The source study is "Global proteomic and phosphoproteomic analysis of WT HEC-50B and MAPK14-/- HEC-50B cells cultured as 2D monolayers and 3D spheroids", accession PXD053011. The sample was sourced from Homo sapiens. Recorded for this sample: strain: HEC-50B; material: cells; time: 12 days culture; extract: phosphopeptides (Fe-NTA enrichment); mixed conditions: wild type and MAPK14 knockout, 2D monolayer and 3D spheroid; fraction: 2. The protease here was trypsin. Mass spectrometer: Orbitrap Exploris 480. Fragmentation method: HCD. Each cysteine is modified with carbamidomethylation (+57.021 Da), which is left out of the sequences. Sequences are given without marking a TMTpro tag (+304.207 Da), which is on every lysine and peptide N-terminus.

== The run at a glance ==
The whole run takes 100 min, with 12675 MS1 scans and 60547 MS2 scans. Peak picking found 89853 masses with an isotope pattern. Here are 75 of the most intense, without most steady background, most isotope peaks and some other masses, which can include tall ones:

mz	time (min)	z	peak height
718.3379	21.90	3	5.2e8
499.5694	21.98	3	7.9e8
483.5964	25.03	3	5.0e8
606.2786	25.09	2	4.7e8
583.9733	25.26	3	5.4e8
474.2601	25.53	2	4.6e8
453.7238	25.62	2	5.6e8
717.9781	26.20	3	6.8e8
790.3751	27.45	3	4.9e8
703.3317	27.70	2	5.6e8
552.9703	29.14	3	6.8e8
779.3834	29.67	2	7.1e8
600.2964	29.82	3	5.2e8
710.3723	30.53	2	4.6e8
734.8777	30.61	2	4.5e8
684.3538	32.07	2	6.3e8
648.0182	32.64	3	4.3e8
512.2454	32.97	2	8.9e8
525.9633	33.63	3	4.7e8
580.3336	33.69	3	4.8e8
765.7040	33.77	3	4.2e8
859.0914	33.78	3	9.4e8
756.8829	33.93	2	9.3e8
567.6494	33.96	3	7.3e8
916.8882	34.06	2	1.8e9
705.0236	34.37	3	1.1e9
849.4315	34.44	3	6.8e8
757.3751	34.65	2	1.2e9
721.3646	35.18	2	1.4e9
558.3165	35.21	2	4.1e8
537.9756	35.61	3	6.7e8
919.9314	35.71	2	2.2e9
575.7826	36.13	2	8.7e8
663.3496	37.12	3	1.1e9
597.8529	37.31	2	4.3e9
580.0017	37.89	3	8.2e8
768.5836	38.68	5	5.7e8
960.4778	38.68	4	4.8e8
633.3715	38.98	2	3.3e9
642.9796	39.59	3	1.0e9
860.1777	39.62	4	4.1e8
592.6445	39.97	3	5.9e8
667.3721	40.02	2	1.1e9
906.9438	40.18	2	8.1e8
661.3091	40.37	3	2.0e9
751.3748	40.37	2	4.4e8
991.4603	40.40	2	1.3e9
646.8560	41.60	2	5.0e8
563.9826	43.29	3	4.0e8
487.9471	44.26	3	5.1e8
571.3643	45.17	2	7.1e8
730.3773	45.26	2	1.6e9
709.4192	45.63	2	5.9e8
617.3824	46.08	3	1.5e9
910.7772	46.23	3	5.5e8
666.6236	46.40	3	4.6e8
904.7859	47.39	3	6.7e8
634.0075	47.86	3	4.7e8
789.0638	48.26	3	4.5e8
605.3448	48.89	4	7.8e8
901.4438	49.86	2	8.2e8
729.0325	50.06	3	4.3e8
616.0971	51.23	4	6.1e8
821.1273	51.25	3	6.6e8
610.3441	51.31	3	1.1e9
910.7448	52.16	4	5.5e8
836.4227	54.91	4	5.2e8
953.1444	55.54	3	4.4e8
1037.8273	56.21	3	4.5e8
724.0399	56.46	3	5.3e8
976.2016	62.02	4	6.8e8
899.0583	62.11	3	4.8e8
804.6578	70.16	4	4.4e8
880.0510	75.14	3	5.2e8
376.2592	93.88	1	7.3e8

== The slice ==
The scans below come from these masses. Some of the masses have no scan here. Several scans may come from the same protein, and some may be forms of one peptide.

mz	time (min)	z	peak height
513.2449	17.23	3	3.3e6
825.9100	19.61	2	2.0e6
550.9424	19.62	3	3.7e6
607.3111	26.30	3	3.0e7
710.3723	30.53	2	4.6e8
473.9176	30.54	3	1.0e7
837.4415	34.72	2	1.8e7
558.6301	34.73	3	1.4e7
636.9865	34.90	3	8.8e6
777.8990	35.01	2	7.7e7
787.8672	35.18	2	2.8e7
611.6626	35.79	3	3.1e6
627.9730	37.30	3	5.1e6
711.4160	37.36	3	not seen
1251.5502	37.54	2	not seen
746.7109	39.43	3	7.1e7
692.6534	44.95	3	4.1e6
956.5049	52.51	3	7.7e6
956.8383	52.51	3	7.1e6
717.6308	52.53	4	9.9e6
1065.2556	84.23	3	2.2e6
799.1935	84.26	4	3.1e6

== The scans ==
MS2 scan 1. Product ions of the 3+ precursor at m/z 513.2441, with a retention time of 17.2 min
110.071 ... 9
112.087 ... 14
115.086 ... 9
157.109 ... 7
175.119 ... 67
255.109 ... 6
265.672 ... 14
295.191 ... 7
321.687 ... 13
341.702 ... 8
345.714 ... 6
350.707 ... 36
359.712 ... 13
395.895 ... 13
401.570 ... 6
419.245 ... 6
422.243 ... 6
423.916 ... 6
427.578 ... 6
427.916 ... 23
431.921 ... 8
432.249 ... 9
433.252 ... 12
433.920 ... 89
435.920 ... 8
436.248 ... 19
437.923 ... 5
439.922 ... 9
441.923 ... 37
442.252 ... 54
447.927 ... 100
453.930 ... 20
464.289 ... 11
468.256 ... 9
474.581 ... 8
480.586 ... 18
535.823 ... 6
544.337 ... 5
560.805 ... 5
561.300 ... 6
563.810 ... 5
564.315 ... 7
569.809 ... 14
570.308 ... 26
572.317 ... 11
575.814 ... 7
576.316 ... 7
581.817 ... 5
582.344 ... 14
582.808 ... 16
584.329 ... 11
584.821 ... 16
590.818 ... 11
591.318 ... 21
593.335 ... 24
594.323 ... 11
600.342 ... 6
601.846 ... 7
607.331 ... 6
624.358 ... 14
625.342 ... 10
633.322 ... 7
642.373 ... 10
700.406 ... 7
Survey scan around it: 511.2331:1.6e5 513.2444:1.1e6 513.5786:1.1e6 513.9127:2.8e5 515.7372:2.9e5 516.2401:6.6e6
Marked peaks: 175.119 (y1), 642.373 (y5), 321.687 (y5^2), 157.109 (y1-H2O), 624.358 (y5-H2O), 625.342 (y5-NH3), 265.672 (b2-H3PO4^2), 575.814 (b7-H3PO4^2), 633.322 (b8-H3PO4^2), 480.586 (precursor-H3PO4^3), 112.087 (immonium R-NH3), 576.316 (b7-H3PO4^2+i)
Candidate: S(ph)RST(ph)PVRDR, moderate, 70%; S(ph)RS(ph)TPVRDR, very weak, 25%
The peaks do not settle the modification site.
From: Apoptotic chromatin condensation inducer in the nucleus (ACIN1, Q9UKV3)

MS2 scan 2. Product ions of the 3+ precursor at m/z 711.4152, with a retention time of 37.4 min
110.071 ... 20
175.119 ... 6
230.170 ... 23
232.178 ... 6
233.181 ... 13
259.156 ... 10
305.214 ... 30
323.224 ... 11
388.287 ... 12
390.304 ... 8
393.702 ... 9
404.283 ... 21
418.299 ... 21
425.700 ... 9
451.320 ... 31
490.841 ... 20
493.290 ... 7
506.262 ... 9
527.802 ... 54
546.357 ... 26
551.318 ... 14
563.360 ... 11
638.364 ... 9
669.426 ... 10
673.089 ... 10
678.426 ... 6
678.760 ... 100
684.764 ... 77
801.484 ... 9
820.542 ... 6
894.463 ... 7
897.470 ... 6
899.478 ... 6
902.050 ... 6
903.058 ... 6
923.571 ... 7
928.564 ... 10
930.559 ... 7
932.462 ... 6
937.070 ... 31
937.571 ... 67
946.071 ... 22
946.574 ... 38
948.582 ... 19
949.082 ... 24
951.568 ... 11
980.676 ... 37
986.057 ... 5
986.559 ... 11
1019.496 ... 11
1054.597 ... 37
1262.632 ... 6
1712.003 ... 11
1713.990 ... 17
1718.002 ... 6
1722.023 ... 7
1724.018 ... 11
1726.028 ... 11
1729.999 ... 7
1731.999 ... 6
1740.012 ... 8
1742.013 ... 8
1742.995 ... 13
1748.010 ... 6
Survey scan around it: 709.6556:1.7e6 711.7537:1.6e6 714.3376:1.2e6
Marked peaks: 451.320 (y1), 980.676 (y3), 490.841 (y3^2), 418.299 (b1), 546.357 (b2), 493.290 (b6^2), 1054.597 (b7-H3PO4), 527.802 (b7-H3PO4^2), 390.304 (a1), 678.760 (precursor-H3PO4^3), 305.214 (cleaved tag)
Candidate: LQPERGS(ph)PKK, strong, 90%
From: Apoptotic chromatin condensation inducer in the nucleus (ACIN1, Q9UKV3)

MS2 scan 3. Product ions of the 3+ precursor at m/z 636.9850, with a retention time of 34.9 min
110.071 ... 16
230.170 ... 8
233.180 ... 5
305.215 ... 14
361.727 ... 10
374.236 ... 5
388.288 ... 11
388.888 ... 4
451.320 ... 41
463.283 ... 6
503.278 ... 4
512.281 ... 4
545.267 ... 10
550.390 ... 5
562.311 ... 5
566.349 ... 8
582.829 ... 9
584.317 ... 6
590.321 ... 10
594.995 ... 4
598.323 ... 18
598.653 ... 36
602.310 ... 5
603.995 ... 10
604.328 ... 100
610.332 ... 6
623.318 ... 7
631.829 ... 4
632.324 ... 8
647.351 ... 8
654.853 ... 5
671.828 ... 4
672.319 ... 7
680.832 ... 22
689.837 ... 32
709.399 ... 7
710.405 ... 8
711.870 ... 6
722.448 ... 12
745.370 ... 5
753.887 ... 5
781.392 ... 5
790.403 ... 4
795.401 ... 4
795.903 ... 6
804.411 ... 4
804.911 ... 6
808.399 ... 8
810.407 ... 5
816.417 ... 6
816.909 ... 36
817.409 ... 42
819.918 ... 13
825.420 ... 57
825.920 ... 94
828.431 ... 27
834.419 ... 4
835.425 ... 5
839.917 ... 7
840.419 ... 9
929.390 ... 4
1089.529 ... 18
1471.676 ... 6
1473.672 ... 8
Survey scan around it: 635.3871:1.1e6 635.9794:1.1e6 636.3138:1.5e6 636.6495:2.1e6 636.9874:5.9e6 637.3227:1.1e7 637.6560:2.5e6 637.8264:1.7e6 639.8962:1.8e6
Marked peaks: 451.320 (y1), 566.349 (y2), 722.448 (y3), 361.727 (y3^2), 512.281 (y5^2), 654.853 (y7^2), 503.278 (b2-H3PO4), 1089.529 (b6-H3PO4), 545.267 (b6-H3PO4^2), 623.318 (b7-H3PO4^2), 680.832 (b8-H3PO4^2), 604.328 (precursor-H3PO4^3), 305.215 (cleaved tag)
Candidate: S(ph)EREWDRDK, moderate, 75%; something else, very weak, 25%
From: Apoptotic chromatin condensation inducer in the nucleus (ACIN1, Q9UKV3), if the peptide is right

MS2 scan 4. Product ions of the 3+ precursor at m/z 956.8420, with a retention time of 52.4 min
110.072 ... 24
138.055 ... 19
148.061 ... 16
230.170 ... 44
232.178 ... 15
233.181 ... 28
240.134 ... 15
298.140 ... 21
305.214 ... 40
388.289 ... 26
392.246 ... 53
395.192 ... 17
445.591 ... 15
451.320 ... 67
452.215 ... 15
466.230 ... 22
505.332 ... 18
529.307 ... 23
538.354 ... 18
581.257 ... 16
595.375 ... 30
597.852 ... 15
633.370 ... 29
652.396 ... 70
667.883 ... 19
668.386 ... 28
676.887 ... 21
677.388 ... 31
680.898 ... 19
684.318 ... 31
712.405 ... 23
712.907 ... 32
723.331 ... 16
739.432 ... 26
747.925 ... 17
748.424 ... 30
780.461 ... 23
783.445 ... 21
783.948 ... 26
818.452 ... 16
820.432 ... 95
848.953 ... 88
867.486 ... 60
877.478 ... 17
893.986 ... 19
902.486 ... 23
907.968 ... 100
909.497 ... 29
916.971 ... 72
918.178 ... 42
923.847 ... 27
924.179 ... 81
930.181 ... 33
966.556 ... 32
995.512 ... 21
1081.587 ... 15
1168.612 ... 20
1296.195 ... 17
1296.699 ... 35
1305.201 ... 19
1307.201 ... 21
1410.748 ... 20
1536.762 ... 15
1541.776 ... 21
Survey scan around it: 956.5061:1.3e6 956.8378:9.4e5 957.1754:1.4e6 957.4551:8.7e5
Marked peaks: 451.320 (y1), 538.354 (y2), 595.375 (y3), 652.396 (y4), 780.461 (y5), 867.486 (y6), 966.556 (y7), 1081.587 (y8), 1168.612 (y9), 1410.748 (y11), 392.246 (b1), 529.307 (b2), 902.486 (b11-H3PO4^2), 923.847 (precursor-H3PO4^3), 110.072 (immonium H), 305.214 (cleaved tag), 924.179 (precursor-H3PO4^3+i)
Candidate: SHTS(ph)LKDELSDVSQGGSK via the M+1 peak, weak, 55%; SHT(ph)SLKDELSDVSQGGSK via the M+1 peak, weak, 40%
The peaks do not settle the modification site.
From: a variant or close relative of C-Jun-amino-terminal kinase-interacting protein 4 (SPAG9, O60271)

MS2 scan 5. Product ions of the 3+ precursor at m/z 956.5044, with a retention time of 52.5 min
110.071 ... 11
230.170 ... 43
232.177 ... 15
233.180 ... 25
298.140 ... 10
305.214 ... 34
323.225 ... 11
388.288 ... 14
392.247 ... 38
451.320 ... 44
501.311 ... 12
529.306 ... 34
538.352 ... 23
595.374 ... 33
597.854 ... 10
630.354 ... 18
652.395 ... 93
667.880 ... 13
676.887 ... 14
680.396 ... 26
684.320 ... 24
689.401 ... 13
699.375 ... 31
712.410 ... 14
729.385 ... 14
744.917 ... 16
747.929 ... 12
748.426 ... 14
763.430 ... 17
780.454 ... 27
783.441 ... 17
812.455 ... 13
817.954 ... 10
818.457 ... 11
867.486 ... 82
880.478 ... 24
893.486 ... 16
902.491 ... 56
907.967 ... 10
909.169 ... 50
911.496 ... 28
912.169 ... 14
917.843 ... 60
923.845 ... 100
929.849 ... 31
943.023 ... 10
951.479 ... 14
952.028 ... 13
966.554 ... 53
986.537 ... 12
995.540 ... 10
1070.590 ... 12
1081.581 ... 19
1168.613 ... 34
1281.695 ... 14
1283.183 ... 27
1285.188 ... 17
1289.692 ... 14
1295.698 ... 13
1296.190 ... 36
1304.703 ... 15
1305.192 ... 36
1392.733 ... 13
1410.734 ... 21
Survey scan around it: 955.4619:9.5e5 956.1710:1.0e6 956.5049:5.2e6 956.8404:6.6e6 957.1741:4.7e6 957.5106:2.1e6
Marked peaks: 451.320 (y1), 538.352 (y2), 595.374 (y3), 652.395 (y4), 780.454 (y5), 867.486 (y6), 966.554 (y7), 1081.581 (y8), 1168.613 (y9), 1281.695 (y10), 1410.734 (y11), 392.247 (b1), 529.306 (b2), 630.354 (b3), 729.385 (b7^2), 951.479 (b11^2), 763.430 (y5-NH3), 1392.733 (y11-H2O), 1070.590 (y15-H3PO4^2), 699.375 (b4-H3PO4), 812.455 (b5-H3PO4), 680.396 (b7-H3PO4^2), 744.917 (b8-H3PO4^2), 902.491 (b11-H3PO4^2), 952.028 (b12-H3PO4^2), 995.540 (b13-H3PO4^2), 501.311 (a2), 923.845 (precursor-H3PO4^3), 110.071 (immonium H), 305.214 (cleaved tag)
Candidate: SHTS(ph)LKDELSDVSQGGSK, very strong, 98%
From: a variant or close relative of C-Jun-amino-terminal kinase-interacting protein 4 (SPAG9, O60271)

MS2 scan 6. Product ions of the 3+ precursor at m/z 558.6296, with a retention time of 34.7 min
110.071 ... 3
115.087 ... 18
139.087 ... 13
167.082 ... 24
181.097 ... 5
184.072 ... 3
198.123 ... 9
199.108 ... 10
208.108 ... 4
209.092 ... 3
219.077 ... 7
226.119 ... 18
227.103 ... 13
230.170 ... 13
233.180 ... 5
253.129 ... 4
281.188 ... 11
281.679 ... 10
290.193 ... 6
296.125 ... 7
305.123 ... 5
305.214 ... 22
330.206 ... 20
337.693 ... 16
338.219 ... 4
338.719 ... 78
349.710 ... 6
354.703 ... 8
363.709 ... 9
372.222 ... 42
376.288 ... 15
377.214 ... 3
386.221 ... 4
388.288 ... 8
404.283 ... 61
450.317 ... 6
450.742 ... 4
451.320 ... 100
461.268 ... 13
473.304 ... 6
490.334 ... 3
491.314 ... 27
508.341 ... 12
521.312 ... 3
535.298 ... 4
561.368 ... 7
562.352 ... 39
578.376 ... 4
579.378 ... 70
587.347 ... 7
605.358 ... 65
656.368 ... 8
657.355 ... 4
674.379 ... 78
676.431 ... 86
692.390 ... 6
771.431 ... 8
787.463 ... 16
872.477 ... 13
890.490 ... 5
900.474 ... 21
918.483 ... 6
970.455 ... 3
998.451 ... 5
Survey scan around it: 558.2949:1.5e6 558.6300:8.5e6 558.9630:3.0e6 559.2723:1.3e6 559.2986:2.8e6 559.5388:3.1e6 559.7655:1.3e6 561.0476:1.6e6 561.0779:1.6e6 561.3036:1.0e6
Marked peaks: 451.320 (y1), 579.378 (y2), 290.193 (y2^2), 676.431 (y3), 338.719 (y3^2), 404.283 (b1), 491.314 (b2), 605.358 (b3), 998.451 (b6), 561.368 (y2-H2O), 562.352 (y2-NH3), 281.679 (y2-NH3^2), 330.206 (y3-NH3^2), 787.463 (y4-H2O), 473.304 (b2-H2O), 587.347 (b3-H2O), 674.379 (b4-H3PO4), 771.431 (b5-H3PO4), 900.474 (b6-H3PO4), 376.288 (a1), 970.455 (a6), 198.123 (PQ-CO internal), 199.108 (PE-CO internal), 209.092 (PE-H2O internal), 226.119 (PQ internal), 227.103 (PE internal), 305.214 (cleaved tag)
Candidate: VSNS(ph)PEPQK, very strong, 99%
From: C-Jun-amino-terminal kinase-interacting protein 4 (SPAG9, O60271)

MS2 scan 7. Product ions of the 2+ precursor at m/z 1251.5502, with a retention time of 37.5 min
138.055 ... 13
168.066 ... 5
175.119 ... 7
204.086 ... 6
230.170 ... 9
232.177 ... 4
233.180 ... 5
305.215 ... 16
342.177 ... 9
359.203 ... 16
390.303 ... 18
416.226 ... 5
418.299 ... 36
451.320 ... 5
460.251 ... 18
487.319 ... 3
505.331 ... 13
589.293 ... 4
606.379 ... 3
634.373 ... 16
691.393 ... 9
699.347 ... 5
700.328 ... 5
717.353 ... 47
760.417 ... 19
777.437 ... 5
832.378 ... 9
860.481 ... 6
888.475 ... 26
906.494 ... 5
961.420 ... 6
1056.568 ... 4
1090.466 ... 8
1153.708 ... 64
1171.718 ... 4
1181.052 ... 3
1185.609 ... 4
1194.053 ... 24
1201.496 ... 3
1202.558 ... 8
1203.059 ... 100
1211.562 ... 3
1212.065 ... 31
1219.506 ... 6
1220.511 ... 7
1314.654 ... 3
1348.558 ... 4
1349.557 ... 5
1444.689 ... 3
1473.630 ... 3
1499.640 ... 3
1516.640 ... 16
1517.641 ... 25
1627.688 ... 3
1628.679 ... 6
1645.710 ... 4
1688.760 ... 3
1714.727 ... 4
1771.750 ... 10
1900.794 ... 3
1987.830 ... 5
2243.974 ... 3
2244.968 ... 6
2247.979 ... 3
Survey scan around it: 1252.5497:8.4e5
Marked peaks: 175.119 (y1), 359.203 (y3), 460.251 (y4), 589.293 (y5), 717.353 (y6), 832.378 (y7), 961.420 (y8), 1090.466 (y9), 1219.506 (y10), 1348.558 (y11), 1516.640 (y13), 418.299 (b1), 505.331 (b2), 634.373 (b3), 691.393 (b4), 342.177 (y3-NH3), 699.347 (y6-H2O), 700.328 (y6-NH3), 1201.496 (y10-H2O), 487.319 (b2-H2O), 760.417 (b5-H3PO4), 888.475 (b6-H3PO4), 1056.568 (b8-H3PO4), 1185.609 (b9-H3PO4), 1314.654 (b10-H3PO4), 390.303 (a1), 606.379 (a3), 1202.558 (precursor-H3PO4^2), 305.215 (cleaved tag), 1220.511 (y10+i), 1349.557 (y11+i), 1517.641 (y13+i)
Candidate: LSEGS(ph)QPAEEEEDQETPSR, very strong, 99%
From: Apoptotic chromatin condensation inducer in the nucleus (ACIN1, Q9UKV3)

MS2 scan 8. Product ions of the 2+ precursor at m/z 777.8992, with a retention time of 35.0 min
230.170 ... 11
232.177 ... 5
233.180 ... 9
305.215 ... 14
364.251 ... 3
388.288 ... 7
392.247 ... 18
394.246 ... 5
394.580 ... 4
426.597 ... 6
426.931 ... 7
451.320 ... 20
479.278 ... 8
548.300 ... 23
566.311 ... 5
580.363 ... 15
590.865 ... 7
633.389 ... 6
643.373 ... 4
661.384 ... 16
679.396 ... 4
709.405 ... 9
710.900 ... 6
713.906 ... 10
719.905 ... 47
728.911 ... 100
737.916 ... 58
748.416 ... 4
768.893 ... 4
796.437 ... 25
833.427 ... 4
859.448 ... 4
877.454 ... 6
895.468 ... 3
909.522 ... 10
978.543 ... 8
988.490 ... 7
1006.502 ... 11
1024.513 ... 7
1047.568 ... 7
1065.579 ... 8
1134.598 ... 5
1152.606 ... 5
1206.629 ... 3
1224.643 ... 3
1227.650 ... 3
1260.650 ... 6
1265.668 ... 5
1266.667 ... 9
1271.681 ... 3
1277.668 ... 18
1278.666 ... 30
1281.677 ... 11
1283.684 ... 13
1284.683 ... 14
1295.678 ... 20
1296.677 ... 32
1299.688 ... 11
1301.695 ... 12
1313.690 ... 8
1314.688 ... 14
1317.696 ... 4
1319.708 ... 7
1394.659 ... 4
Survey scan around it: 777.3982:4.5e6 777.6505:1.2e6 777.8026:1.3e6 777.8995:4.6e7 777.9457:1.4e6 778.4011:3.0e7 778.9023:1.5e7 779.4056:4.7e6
Marked peaks: 451.320 (y1), 580.363 (y2), 709.405 (y3), 796.437 (y4), 909.522 (y5), 392.247 (b1), 479.278 (b2), 978.543 (y6-H3PO4), 1065.579 (y7-H3PO4), 548.300 (b3-H3PO4), 661.384 (b4-H3PO4), 748.416 (b5-H3PO4), 877.454 (b6-H3PO4), 1006.502 (b7-H3PO4), 364.251 (a1), 728.911 (precursor-H3PO4^2), 768.893 (precursor-H2O^2), 305.215 (cleaved tag)
Candidate: SSS(ph)ISEEK, moderate, 75%; SSSIS(ph)EEK, very weak, 25%
The peaks do not settle the modification site.
From: Apoptotic chromatin condensation inducer in the nucleus (ACIN1, Q9UKV3)

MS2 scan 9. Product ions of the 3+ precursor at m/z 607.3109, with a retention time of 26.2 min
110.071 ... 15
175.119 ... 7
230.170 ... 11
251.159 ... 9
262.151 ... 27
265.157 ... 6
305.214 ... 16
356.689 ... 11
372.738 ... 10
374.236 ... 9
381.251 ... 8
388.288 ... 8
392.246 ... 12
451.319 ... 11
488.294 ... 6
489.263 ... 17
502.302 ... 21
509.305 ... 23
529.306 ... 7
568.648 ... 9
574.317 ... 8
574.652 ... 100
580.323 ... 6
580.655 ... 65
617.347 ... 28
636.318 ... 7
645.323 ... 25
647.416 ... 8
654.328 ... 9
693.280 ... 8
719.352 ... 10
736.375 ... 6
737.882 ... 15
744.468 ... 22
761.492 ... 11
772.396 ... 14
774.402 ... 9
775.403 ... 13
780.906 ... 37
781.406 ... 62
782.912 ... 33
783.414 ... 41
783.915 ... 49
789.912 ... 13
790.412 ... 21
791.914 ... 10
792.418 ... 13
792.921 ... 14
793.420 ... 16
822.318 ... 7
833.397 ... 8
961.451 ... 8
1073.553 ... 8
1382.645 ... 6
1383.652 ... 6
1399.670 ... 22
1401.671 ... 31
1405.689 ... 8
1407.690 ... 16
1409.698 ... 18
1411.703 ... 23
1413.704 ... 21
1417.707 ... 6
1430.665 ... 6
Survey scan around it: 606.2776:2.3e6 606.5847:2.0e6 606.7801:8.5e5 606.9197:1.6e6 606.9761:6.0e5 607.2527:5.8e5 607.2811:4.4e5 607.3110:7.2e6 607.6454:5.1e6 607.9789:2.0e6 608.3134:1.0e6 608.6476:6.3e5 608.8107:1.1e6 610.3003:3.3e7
Marked peaks: 451.319 (y1), 761.492 (y4), 381.251 (y4^2), 502.302 (y7^2), 617.347 (y9^2), 647.416 (y3-NH3), 744.468 (y4-NH3), 372.738 (y4-NH3^2), 489.263 (b2-H3PO4), 719.352 (b4-H3PO4), 833.397 (b6-H3PO4), 961.451 (b7-H3PO4), 636.318 (b10-H3PO4^2), 574.652 (precursor-H3PO4^3), 305.214 (cleaved tag)
Candidate: S(ph)DTEGGQPGRK, moderate, 80%; SDT(ph)EGGQPGRK, very weak, 15%
The peaks do not settle the modification site.
From: Apoptotic chromatin condensation inducer in the nucleus (ACIN1, Q9UKV3)

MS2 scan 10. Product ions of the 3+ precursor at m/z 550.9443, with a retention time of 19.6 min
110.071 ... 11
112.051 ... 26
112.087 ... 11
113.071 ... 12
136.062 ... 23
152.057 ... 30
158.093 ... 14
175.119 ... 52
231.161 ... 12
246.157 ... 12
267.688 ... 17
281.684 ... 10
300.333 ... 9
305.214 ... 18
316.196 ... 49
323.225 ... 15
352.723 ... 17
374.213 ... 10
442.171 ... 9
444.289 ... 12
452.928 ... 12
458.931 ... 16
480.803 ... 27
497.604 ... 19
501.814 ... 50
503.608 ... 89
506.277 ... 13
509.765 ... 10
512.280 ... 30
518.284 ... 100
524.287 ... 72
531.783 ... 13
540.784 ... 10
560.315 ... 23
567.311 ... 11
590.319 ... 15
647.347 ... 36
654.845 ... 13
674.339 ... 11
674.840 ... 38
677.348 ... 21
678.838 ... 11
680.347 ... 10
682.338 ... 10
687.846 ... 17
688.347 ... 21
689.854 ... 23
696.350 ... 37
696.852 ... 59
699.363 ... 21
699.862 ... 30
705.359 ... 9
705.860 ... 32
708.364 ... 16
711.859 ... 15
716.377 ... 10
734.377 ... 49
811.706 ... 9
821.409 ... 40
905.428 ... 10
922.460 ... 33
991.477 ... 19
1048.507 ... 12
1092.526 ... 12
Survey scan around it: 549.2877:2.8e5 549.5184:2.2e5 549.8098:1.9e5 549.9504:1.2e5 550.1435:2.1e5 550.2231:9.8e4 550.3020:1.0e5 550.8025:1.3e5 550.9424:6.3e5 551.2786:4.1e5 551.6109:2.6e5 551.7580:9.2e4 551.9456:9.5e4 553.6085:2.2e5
Marked peaks: 175.119 (y1), 246.157 (y2), 374.213 (y3), 560.315 (y5), 647.347 (y6), 734.377 (y7), 821.409 (y8), 922.460 (y9), 231.161 (b1^2), 281.684 (b2^2), 158.093 (y1-NH3), 716.377 (y7-H2O), 905.428 (y9-NH3), 991.477 (y10-H3PO4), 1092.526 (y11-H3PO4), 316.196 (b3-H3PO4^2), 540.784 (b8-H3PO4^2), 590.319 (b9-H3PO4^2), 518.284 (precursor-H3PO4^3), 112.087 (immonium R-NH3), 305.214 (cleaved tag)
Candidate: RTS(ph)TSSSSVQAR, very strong, 98%
From: Apoptotic chromatin condensation inducer in the nucleus (ACIN1, Q9UKV3)

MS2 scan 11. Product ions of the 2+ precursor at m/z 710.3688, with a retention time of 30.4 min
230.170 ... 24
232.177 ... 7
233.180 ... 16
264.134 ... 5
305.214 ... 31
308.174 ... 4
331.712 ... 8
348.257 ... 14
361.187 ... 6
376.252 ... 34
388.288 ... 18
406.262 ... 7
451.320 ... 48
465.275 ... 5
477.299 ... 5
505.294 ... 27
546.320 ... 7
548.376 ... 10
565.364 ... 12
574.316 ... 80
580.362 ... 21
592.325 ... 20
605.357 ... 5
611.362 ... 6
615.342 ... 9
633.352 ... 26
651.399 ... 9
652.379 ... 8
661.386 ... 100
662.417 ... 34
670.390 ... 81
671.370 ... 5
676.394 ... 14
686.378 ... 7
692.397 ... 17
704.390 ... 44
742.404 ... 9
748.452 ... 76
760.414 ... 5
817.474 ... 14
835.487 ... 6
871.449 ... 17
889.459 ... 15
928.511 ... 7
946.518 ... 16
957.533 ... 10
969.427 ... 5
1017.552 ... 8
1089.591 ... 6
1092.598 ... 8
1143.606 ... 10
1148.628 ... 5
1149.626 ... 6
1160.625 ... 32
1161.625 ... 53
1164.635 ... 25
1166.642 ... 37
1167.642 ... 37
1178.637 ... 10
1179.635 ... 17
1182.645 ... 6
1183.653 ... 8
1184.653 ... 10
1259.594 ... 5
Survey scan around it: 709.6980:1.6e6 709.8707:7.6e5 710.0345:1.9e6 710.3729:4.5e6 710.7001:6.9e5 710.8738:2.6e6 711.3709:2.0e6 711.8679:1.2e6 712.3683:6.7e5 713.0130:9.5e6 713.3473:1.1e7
Marked peaks: 451.320 (y1), 580.362 (y2), 651.399 (y3), 748.452 (y4), 376.252 (b1), 505.294 (b2), 969.427 (b6), 817.474 (y5-H3PO4), 946.518 (y6-H3PO4), 574.316 (b3-H3PO4), 671.370 (b4-H3PO4), 742.404 (b5-H3PO4), 871.449 (b6-H3PO4), 348.257 (a1), 477.299 (a2), 661.386 (precursor-H3PO4^2), 305.214 (cleaved tag)
Candidate: AES(ph)PAEK, strong, 90%
From: Apoptotic chromatin condensation inducer in the nucleus (ACIN1, Q9UKV3)

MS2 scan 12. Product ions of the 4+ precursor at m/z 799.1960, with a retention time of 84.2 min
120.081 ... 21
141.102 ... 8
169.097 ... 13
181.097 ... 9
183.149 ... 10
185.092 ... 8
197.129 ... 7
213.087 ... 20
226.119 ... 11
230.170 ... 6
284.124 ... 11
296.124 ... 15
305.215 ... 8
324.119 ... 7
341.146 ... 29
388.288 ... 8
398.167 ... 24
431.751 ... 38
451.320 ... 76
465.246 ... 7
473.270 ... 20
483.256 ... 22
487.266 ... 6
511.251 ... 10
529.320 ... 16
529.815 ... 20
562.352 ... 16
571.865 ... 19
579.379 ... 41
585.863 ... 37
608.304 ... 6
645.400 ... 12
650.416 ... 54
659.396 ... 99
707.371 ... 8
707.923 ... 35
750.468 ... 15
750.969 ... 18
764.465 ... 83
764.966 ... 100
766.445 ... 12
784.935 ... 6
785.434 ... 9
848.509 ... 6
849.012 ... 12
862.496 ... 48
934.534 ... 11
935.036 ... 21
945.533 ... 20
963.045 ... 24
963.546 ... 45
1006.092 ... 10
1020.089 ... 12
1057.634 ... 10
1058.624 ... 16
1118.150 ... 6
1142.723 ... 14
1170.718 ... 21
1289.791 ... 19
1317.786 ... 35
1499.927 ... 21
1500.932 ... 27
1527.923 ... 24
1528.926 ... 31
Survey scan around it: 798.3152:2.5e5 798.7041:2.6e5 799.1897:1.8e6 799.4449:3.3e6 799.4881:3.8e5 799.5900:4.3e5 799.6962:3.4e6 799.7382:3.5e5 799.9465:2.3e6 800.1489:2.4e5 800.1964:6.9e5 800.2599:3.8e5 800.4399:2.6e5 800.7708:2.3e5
Marked peaks: 451.320 (y1), 579.379 (y2), 650.416 (y3), 862.496 (y5), 431.751 (y5^2), 1057.634 (b7), 529.320 (b7^2), 1170.718 (b8), 585.863 (b8^2), 1317.786 (b9), 659.396 (b9^2), 707.923 (b10^2), 1527.923 (b11), 764.465 (b11^2), 848.509 (b13^2), 934.534 (b15^2), 963.045 (b16^2), 562.352 (y2-NH3), 945.533 (y6-H3PO4), 473.270 (y6-H3PO4^2), 1058.624 (y7-H3PO4), 529.815 (y7-H3PO4^2), 784.935 (y13-H3PO4^2), 1142.723 (a8), 1289.791 (a9), 1499.927 (a11), 141.102 (PA-CO internal), 169.097 (PA internal), 185.092 (PD-CO internal), 213.087 (PD internal), 226.119 (PAG internal), 284.124 (PDA internal), 341.146 (PAGD internal), 398.167 (PAGDG internal), 511.251 (PAGDGL internal), 120.081 (immonium F), 305.215 (cleaved tag), 764.966 (b11^2+i), 785.434 (y13-H3PO4^2+i), 849.012 (b13^2+i), 935.036 (b15^2+i), 963.546 (b16^2+i), 1500.932 (a11+i), 1528.926 (b11+i)
Candidate: ERPISLGIFPLPAGDGLLT(ph)PDAQK, very strong, 99%
From: C-Jun-amino-terminal kinase-interacting protein 4 (SPAG9, O60271)

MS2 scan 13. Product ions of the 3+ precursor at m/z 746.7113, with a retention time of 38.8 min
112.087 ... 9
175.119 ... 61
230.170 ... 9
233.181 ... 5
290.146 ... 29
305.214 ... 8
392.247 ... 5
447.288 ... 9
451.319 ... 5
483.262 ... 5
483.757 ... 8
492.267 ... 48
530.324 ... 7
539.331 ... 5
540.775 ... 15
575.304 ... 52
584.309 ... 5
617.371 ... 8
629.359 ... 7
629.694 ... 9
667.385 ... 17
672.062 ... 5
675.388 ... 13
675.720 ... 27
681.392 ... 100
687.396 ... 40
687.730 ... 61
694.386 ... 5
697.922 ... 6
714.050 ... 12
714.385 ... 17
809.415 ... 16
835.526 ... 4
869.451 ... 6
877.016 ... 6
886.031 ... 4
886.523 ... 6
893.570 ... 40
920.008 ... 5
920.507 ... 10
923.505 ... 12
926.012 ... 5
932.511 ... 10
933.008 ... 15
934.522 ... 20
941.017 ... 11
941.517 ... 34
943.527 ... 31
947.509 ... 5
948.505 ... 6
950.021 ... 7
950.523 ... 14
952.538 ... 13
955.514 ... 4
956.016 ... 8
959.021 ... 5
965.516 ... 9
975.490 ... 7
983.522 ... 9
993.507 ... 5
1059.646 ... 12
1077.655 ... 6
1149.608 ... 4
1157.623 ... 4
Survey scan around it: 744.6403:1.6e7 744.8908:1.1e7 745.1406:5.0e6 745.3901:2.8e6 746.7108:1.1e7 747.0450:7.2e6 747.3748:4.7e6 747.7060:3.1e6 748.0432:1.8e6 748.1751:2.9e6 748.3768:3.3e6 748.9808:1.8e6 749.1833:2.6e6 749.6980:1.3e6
Marked peaks: 175.119 (y1), 290.146 (y2), 983.522 (y8), 492.267 (y8^2), 392.247 (b1), 869.451 (y7-NH3), 965.516 (y8-H2O), 483.262 (y8-H2O^2), 483.757 (y8-NH3^2), 1149.608 (y10-H3PO4), 575.304 (y10-H3PO4^2), 893.570 (b3-H3PO4), 447.288 (b3-H3PO4^2), 1157.623 (b5-H3PO4), 926.012 (b11-H3PO4^2), 714.050 (precursor-H3PO4^3), 694.386 (PPRLTE internal), 112.087 (immonium R-NH3), 305.214 (cleaved tag), 714.385 (precursor-H3PO4^3+i)
Candidate: SKS(ph)PS(ph)PPRLTEDR, moderate, 70%; SKS(ph)PSPPRLT(ph)EDR, very weak, 15%
The peaks do not settle the modification site.
From: Apoptotic chromatin condensation inducer in the nucleus (ACIN1, Q9UKV3)

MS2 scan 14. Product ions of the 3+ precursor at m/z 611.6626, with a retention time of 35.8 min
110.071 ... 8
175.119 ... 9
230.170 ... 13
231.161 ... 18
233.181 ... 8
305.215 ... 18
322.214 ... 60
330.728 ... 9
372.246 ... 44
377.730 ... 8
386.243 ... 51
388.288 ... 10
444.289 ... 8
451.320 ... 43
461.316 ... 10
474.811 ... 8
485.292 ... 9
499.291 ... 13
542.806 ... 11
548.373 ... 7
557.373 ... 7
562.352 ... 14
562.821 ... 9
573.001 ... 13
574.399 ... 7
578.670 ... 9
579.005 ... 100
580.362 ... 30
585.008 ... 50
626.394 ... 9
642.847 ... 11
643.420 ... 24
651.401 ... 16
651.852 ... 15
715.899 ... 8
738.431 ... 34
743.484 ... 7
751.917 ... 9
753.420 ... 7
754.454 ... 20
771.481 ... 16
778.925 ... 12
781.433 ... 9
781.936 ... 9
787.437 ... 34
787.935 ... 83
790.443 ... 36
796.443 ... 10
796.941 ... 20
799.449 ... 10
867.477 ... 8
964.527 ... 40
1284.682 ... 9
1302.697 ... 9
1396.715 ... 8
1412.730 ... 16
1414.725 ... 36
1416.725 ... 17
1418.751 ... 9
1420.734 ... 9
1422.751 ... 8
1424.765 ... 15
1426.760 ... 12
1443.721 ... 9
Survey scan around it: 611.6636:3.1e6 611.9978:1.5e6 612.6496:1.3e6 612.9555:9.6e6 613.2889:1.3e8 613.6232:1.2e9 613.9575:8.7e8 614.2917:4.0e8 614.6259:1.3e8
Marked peaks: 451.320 (y1), 580.362 (y2), 651.401 (y3), 738.431 (y4), 867.477 (y5), 964.527 (y6), 461.316 (b1), 231.161 (b1^2), 574.399 (b2), 562.352 (y2-H2O), 557.373 (b2-NH3), 643.420 (b3-H3PO4), 322.214 (b3-H3PO4^2), 771.481 (b4-H3PO4), 386.243 (b4-H3PO4^2), 499.291 (b6-H3PO4^2), 542.806 (b7-H3PO4^2), 1284.682 (b9-H3PO4), 642.847 (b9-H3PO4^2), 579.005 (precursor-H3PO4^3), 305.215 (cleaved tag)
Candidate: RLS(ph)QPESAEK, very strong, 99%
From: Apoptotic chromatin condensation inducer in the nucleus (ACIN1, Q9UKV3)

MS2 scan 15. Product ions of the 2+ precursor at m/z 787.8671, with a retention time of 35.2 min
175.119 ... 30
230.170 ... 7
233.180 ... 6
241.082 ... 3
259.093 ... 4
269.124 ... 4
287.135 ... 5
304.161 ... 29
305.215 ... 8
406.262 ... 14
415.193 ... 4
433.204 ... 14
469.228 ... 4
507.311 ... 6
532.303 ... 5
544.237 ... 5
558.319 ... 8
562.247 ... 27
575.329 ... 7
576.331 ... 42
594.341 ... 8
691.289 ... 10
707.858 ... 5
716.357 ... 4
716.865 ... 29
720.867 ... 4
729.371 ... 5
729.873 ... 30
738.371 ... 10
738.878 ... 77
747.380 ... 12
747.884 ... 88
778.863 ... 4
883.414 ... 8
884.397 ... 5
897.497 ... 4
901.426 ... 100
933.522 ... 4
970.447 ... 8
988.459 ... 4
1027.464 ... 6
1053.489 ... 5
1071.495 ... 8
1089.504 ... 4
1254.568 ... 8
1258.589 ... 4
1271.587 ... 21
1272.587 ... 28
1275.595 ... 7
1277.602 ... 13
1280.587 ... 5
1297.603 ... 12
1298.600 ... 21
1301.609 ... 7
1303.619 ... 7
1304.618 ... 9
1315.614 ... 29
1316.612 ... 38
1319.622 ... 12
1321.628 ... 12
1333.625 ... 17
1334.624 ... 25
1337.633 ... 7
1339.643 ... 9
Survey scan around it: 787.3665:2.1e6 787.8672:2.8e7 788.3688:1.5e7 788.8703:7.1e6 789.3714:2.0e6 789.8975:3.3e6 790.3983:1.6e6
Marked peaks: 175.119 (y1), 304.161 (y2), 433.204 (y3), 562.247 (y4), 691.289 (y5), 901.426 (y7), 406.262 (b1), 507.311 (b2), 287.135 (y2-NH3), 415.193 (y3-H2O), 544.237 (y4-H2O), 883.414 (y7-H2O), 884.397 (y7-NH3), 970.447 (y8-H3PO4), 1071.495 (y9-H3PO4), 576.331 (b3-H3PO4), 738.878 (precursor-H3PO4^2), 778.863 (precursor-H2O^2), 241.082 (EE-H2O internal), 259.093 (EE internal), 469.228 (PLEE internal), 305.215 (cleaved tag)
Candidate: TTS(ph)PLEEEER, very strong, 99%
From: Apoptotic chromatin condensation inducer in the nucleus (ACIN1, Q9UKV3)

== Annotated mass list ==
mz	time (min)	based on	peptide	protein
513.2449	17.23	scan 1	S(ph)RST(ph)PVRDR (site uncertain)	ACIN1
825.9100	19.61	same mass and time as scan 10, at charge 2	RTS(ph)TSSSSVQAR	ACIN1
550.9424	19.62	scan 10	RTS(ph)TSSSSVQAR	ACIN1
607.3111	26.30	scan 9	S(ph)DTEGGQPGRK (site uncertain)	ACIN1
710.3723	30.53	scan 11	AES(ph)PAEK	ACIN1
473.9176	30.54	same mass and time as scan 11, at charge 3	AES(ph)PAEK	ACIN1
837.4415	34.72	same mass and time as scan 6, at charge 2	VSNS(ph)PEPQK	SPAG9
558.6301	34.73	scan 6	VSNS(ph)PEPQK	SPAG9
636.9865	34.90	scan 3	S(ph)EREWDRDK (uncertain)	ACIN1, if the peptide is right
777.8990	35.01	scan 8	SSS(ph)ISEEK (site uncertain)	ACIN1
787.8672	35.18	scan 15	TTS(ph)PLEEEER	ACIN1
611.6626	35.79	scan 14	RLS(ph)QPESAEK	ACIN1
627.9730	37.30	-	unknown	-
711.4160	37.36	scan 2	LQPERGS(ph)PKK	ACIN1
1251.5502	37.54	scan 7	LSEGS(ph)QPAEEEEDQETPSR	ACIN1
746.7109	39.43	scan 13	SKS(ph)PS(ph)PPRLTEDR (site uncertain)	ACIN1
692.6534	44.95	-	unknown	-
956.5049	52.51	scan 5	SHTS(ph)LKDELSDVSQGGSK	a variant or close relative of SPAG9
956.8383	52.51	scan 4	SHTS(ph)LKDELSDVSQGGSK via the M+1 peak (site uncertain)	a variant or close relative of SPAG9
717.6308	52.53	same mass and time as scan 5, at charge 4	SHTS(ph)LKDELSDVSQGGSK	a variant or close relative of SPAG9
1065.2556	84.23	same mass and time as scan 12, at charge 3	ERPISLGIFPLPAGDGLLT(ph)PDAQK	SPAG9
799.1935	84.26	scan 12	ERPISLGIFPLPAGDGLLT(ph)PDAQK	SPAG9

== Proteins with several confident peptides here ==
- Scans 1, 2, 7, 8, 9, 10, 11, 13, 14 and 15: 10 peptides of Apoptotic chromatin condensation inducer in the nucleus (ACIN1, Q9UKV3). These scans cover residues 206-213, 239-257, 363-372, 384-396, 488-494, 696-717, 723-732, 838-848 and 1329-1337 of its 1341 residues. Scan 3 may belong here too.
- Scans 4, 5, 6 and 12: 3 peptides of C-Jun-amino-terminal kinase-interacting protein 4 (SPAG9, O60271) or of its close relatives.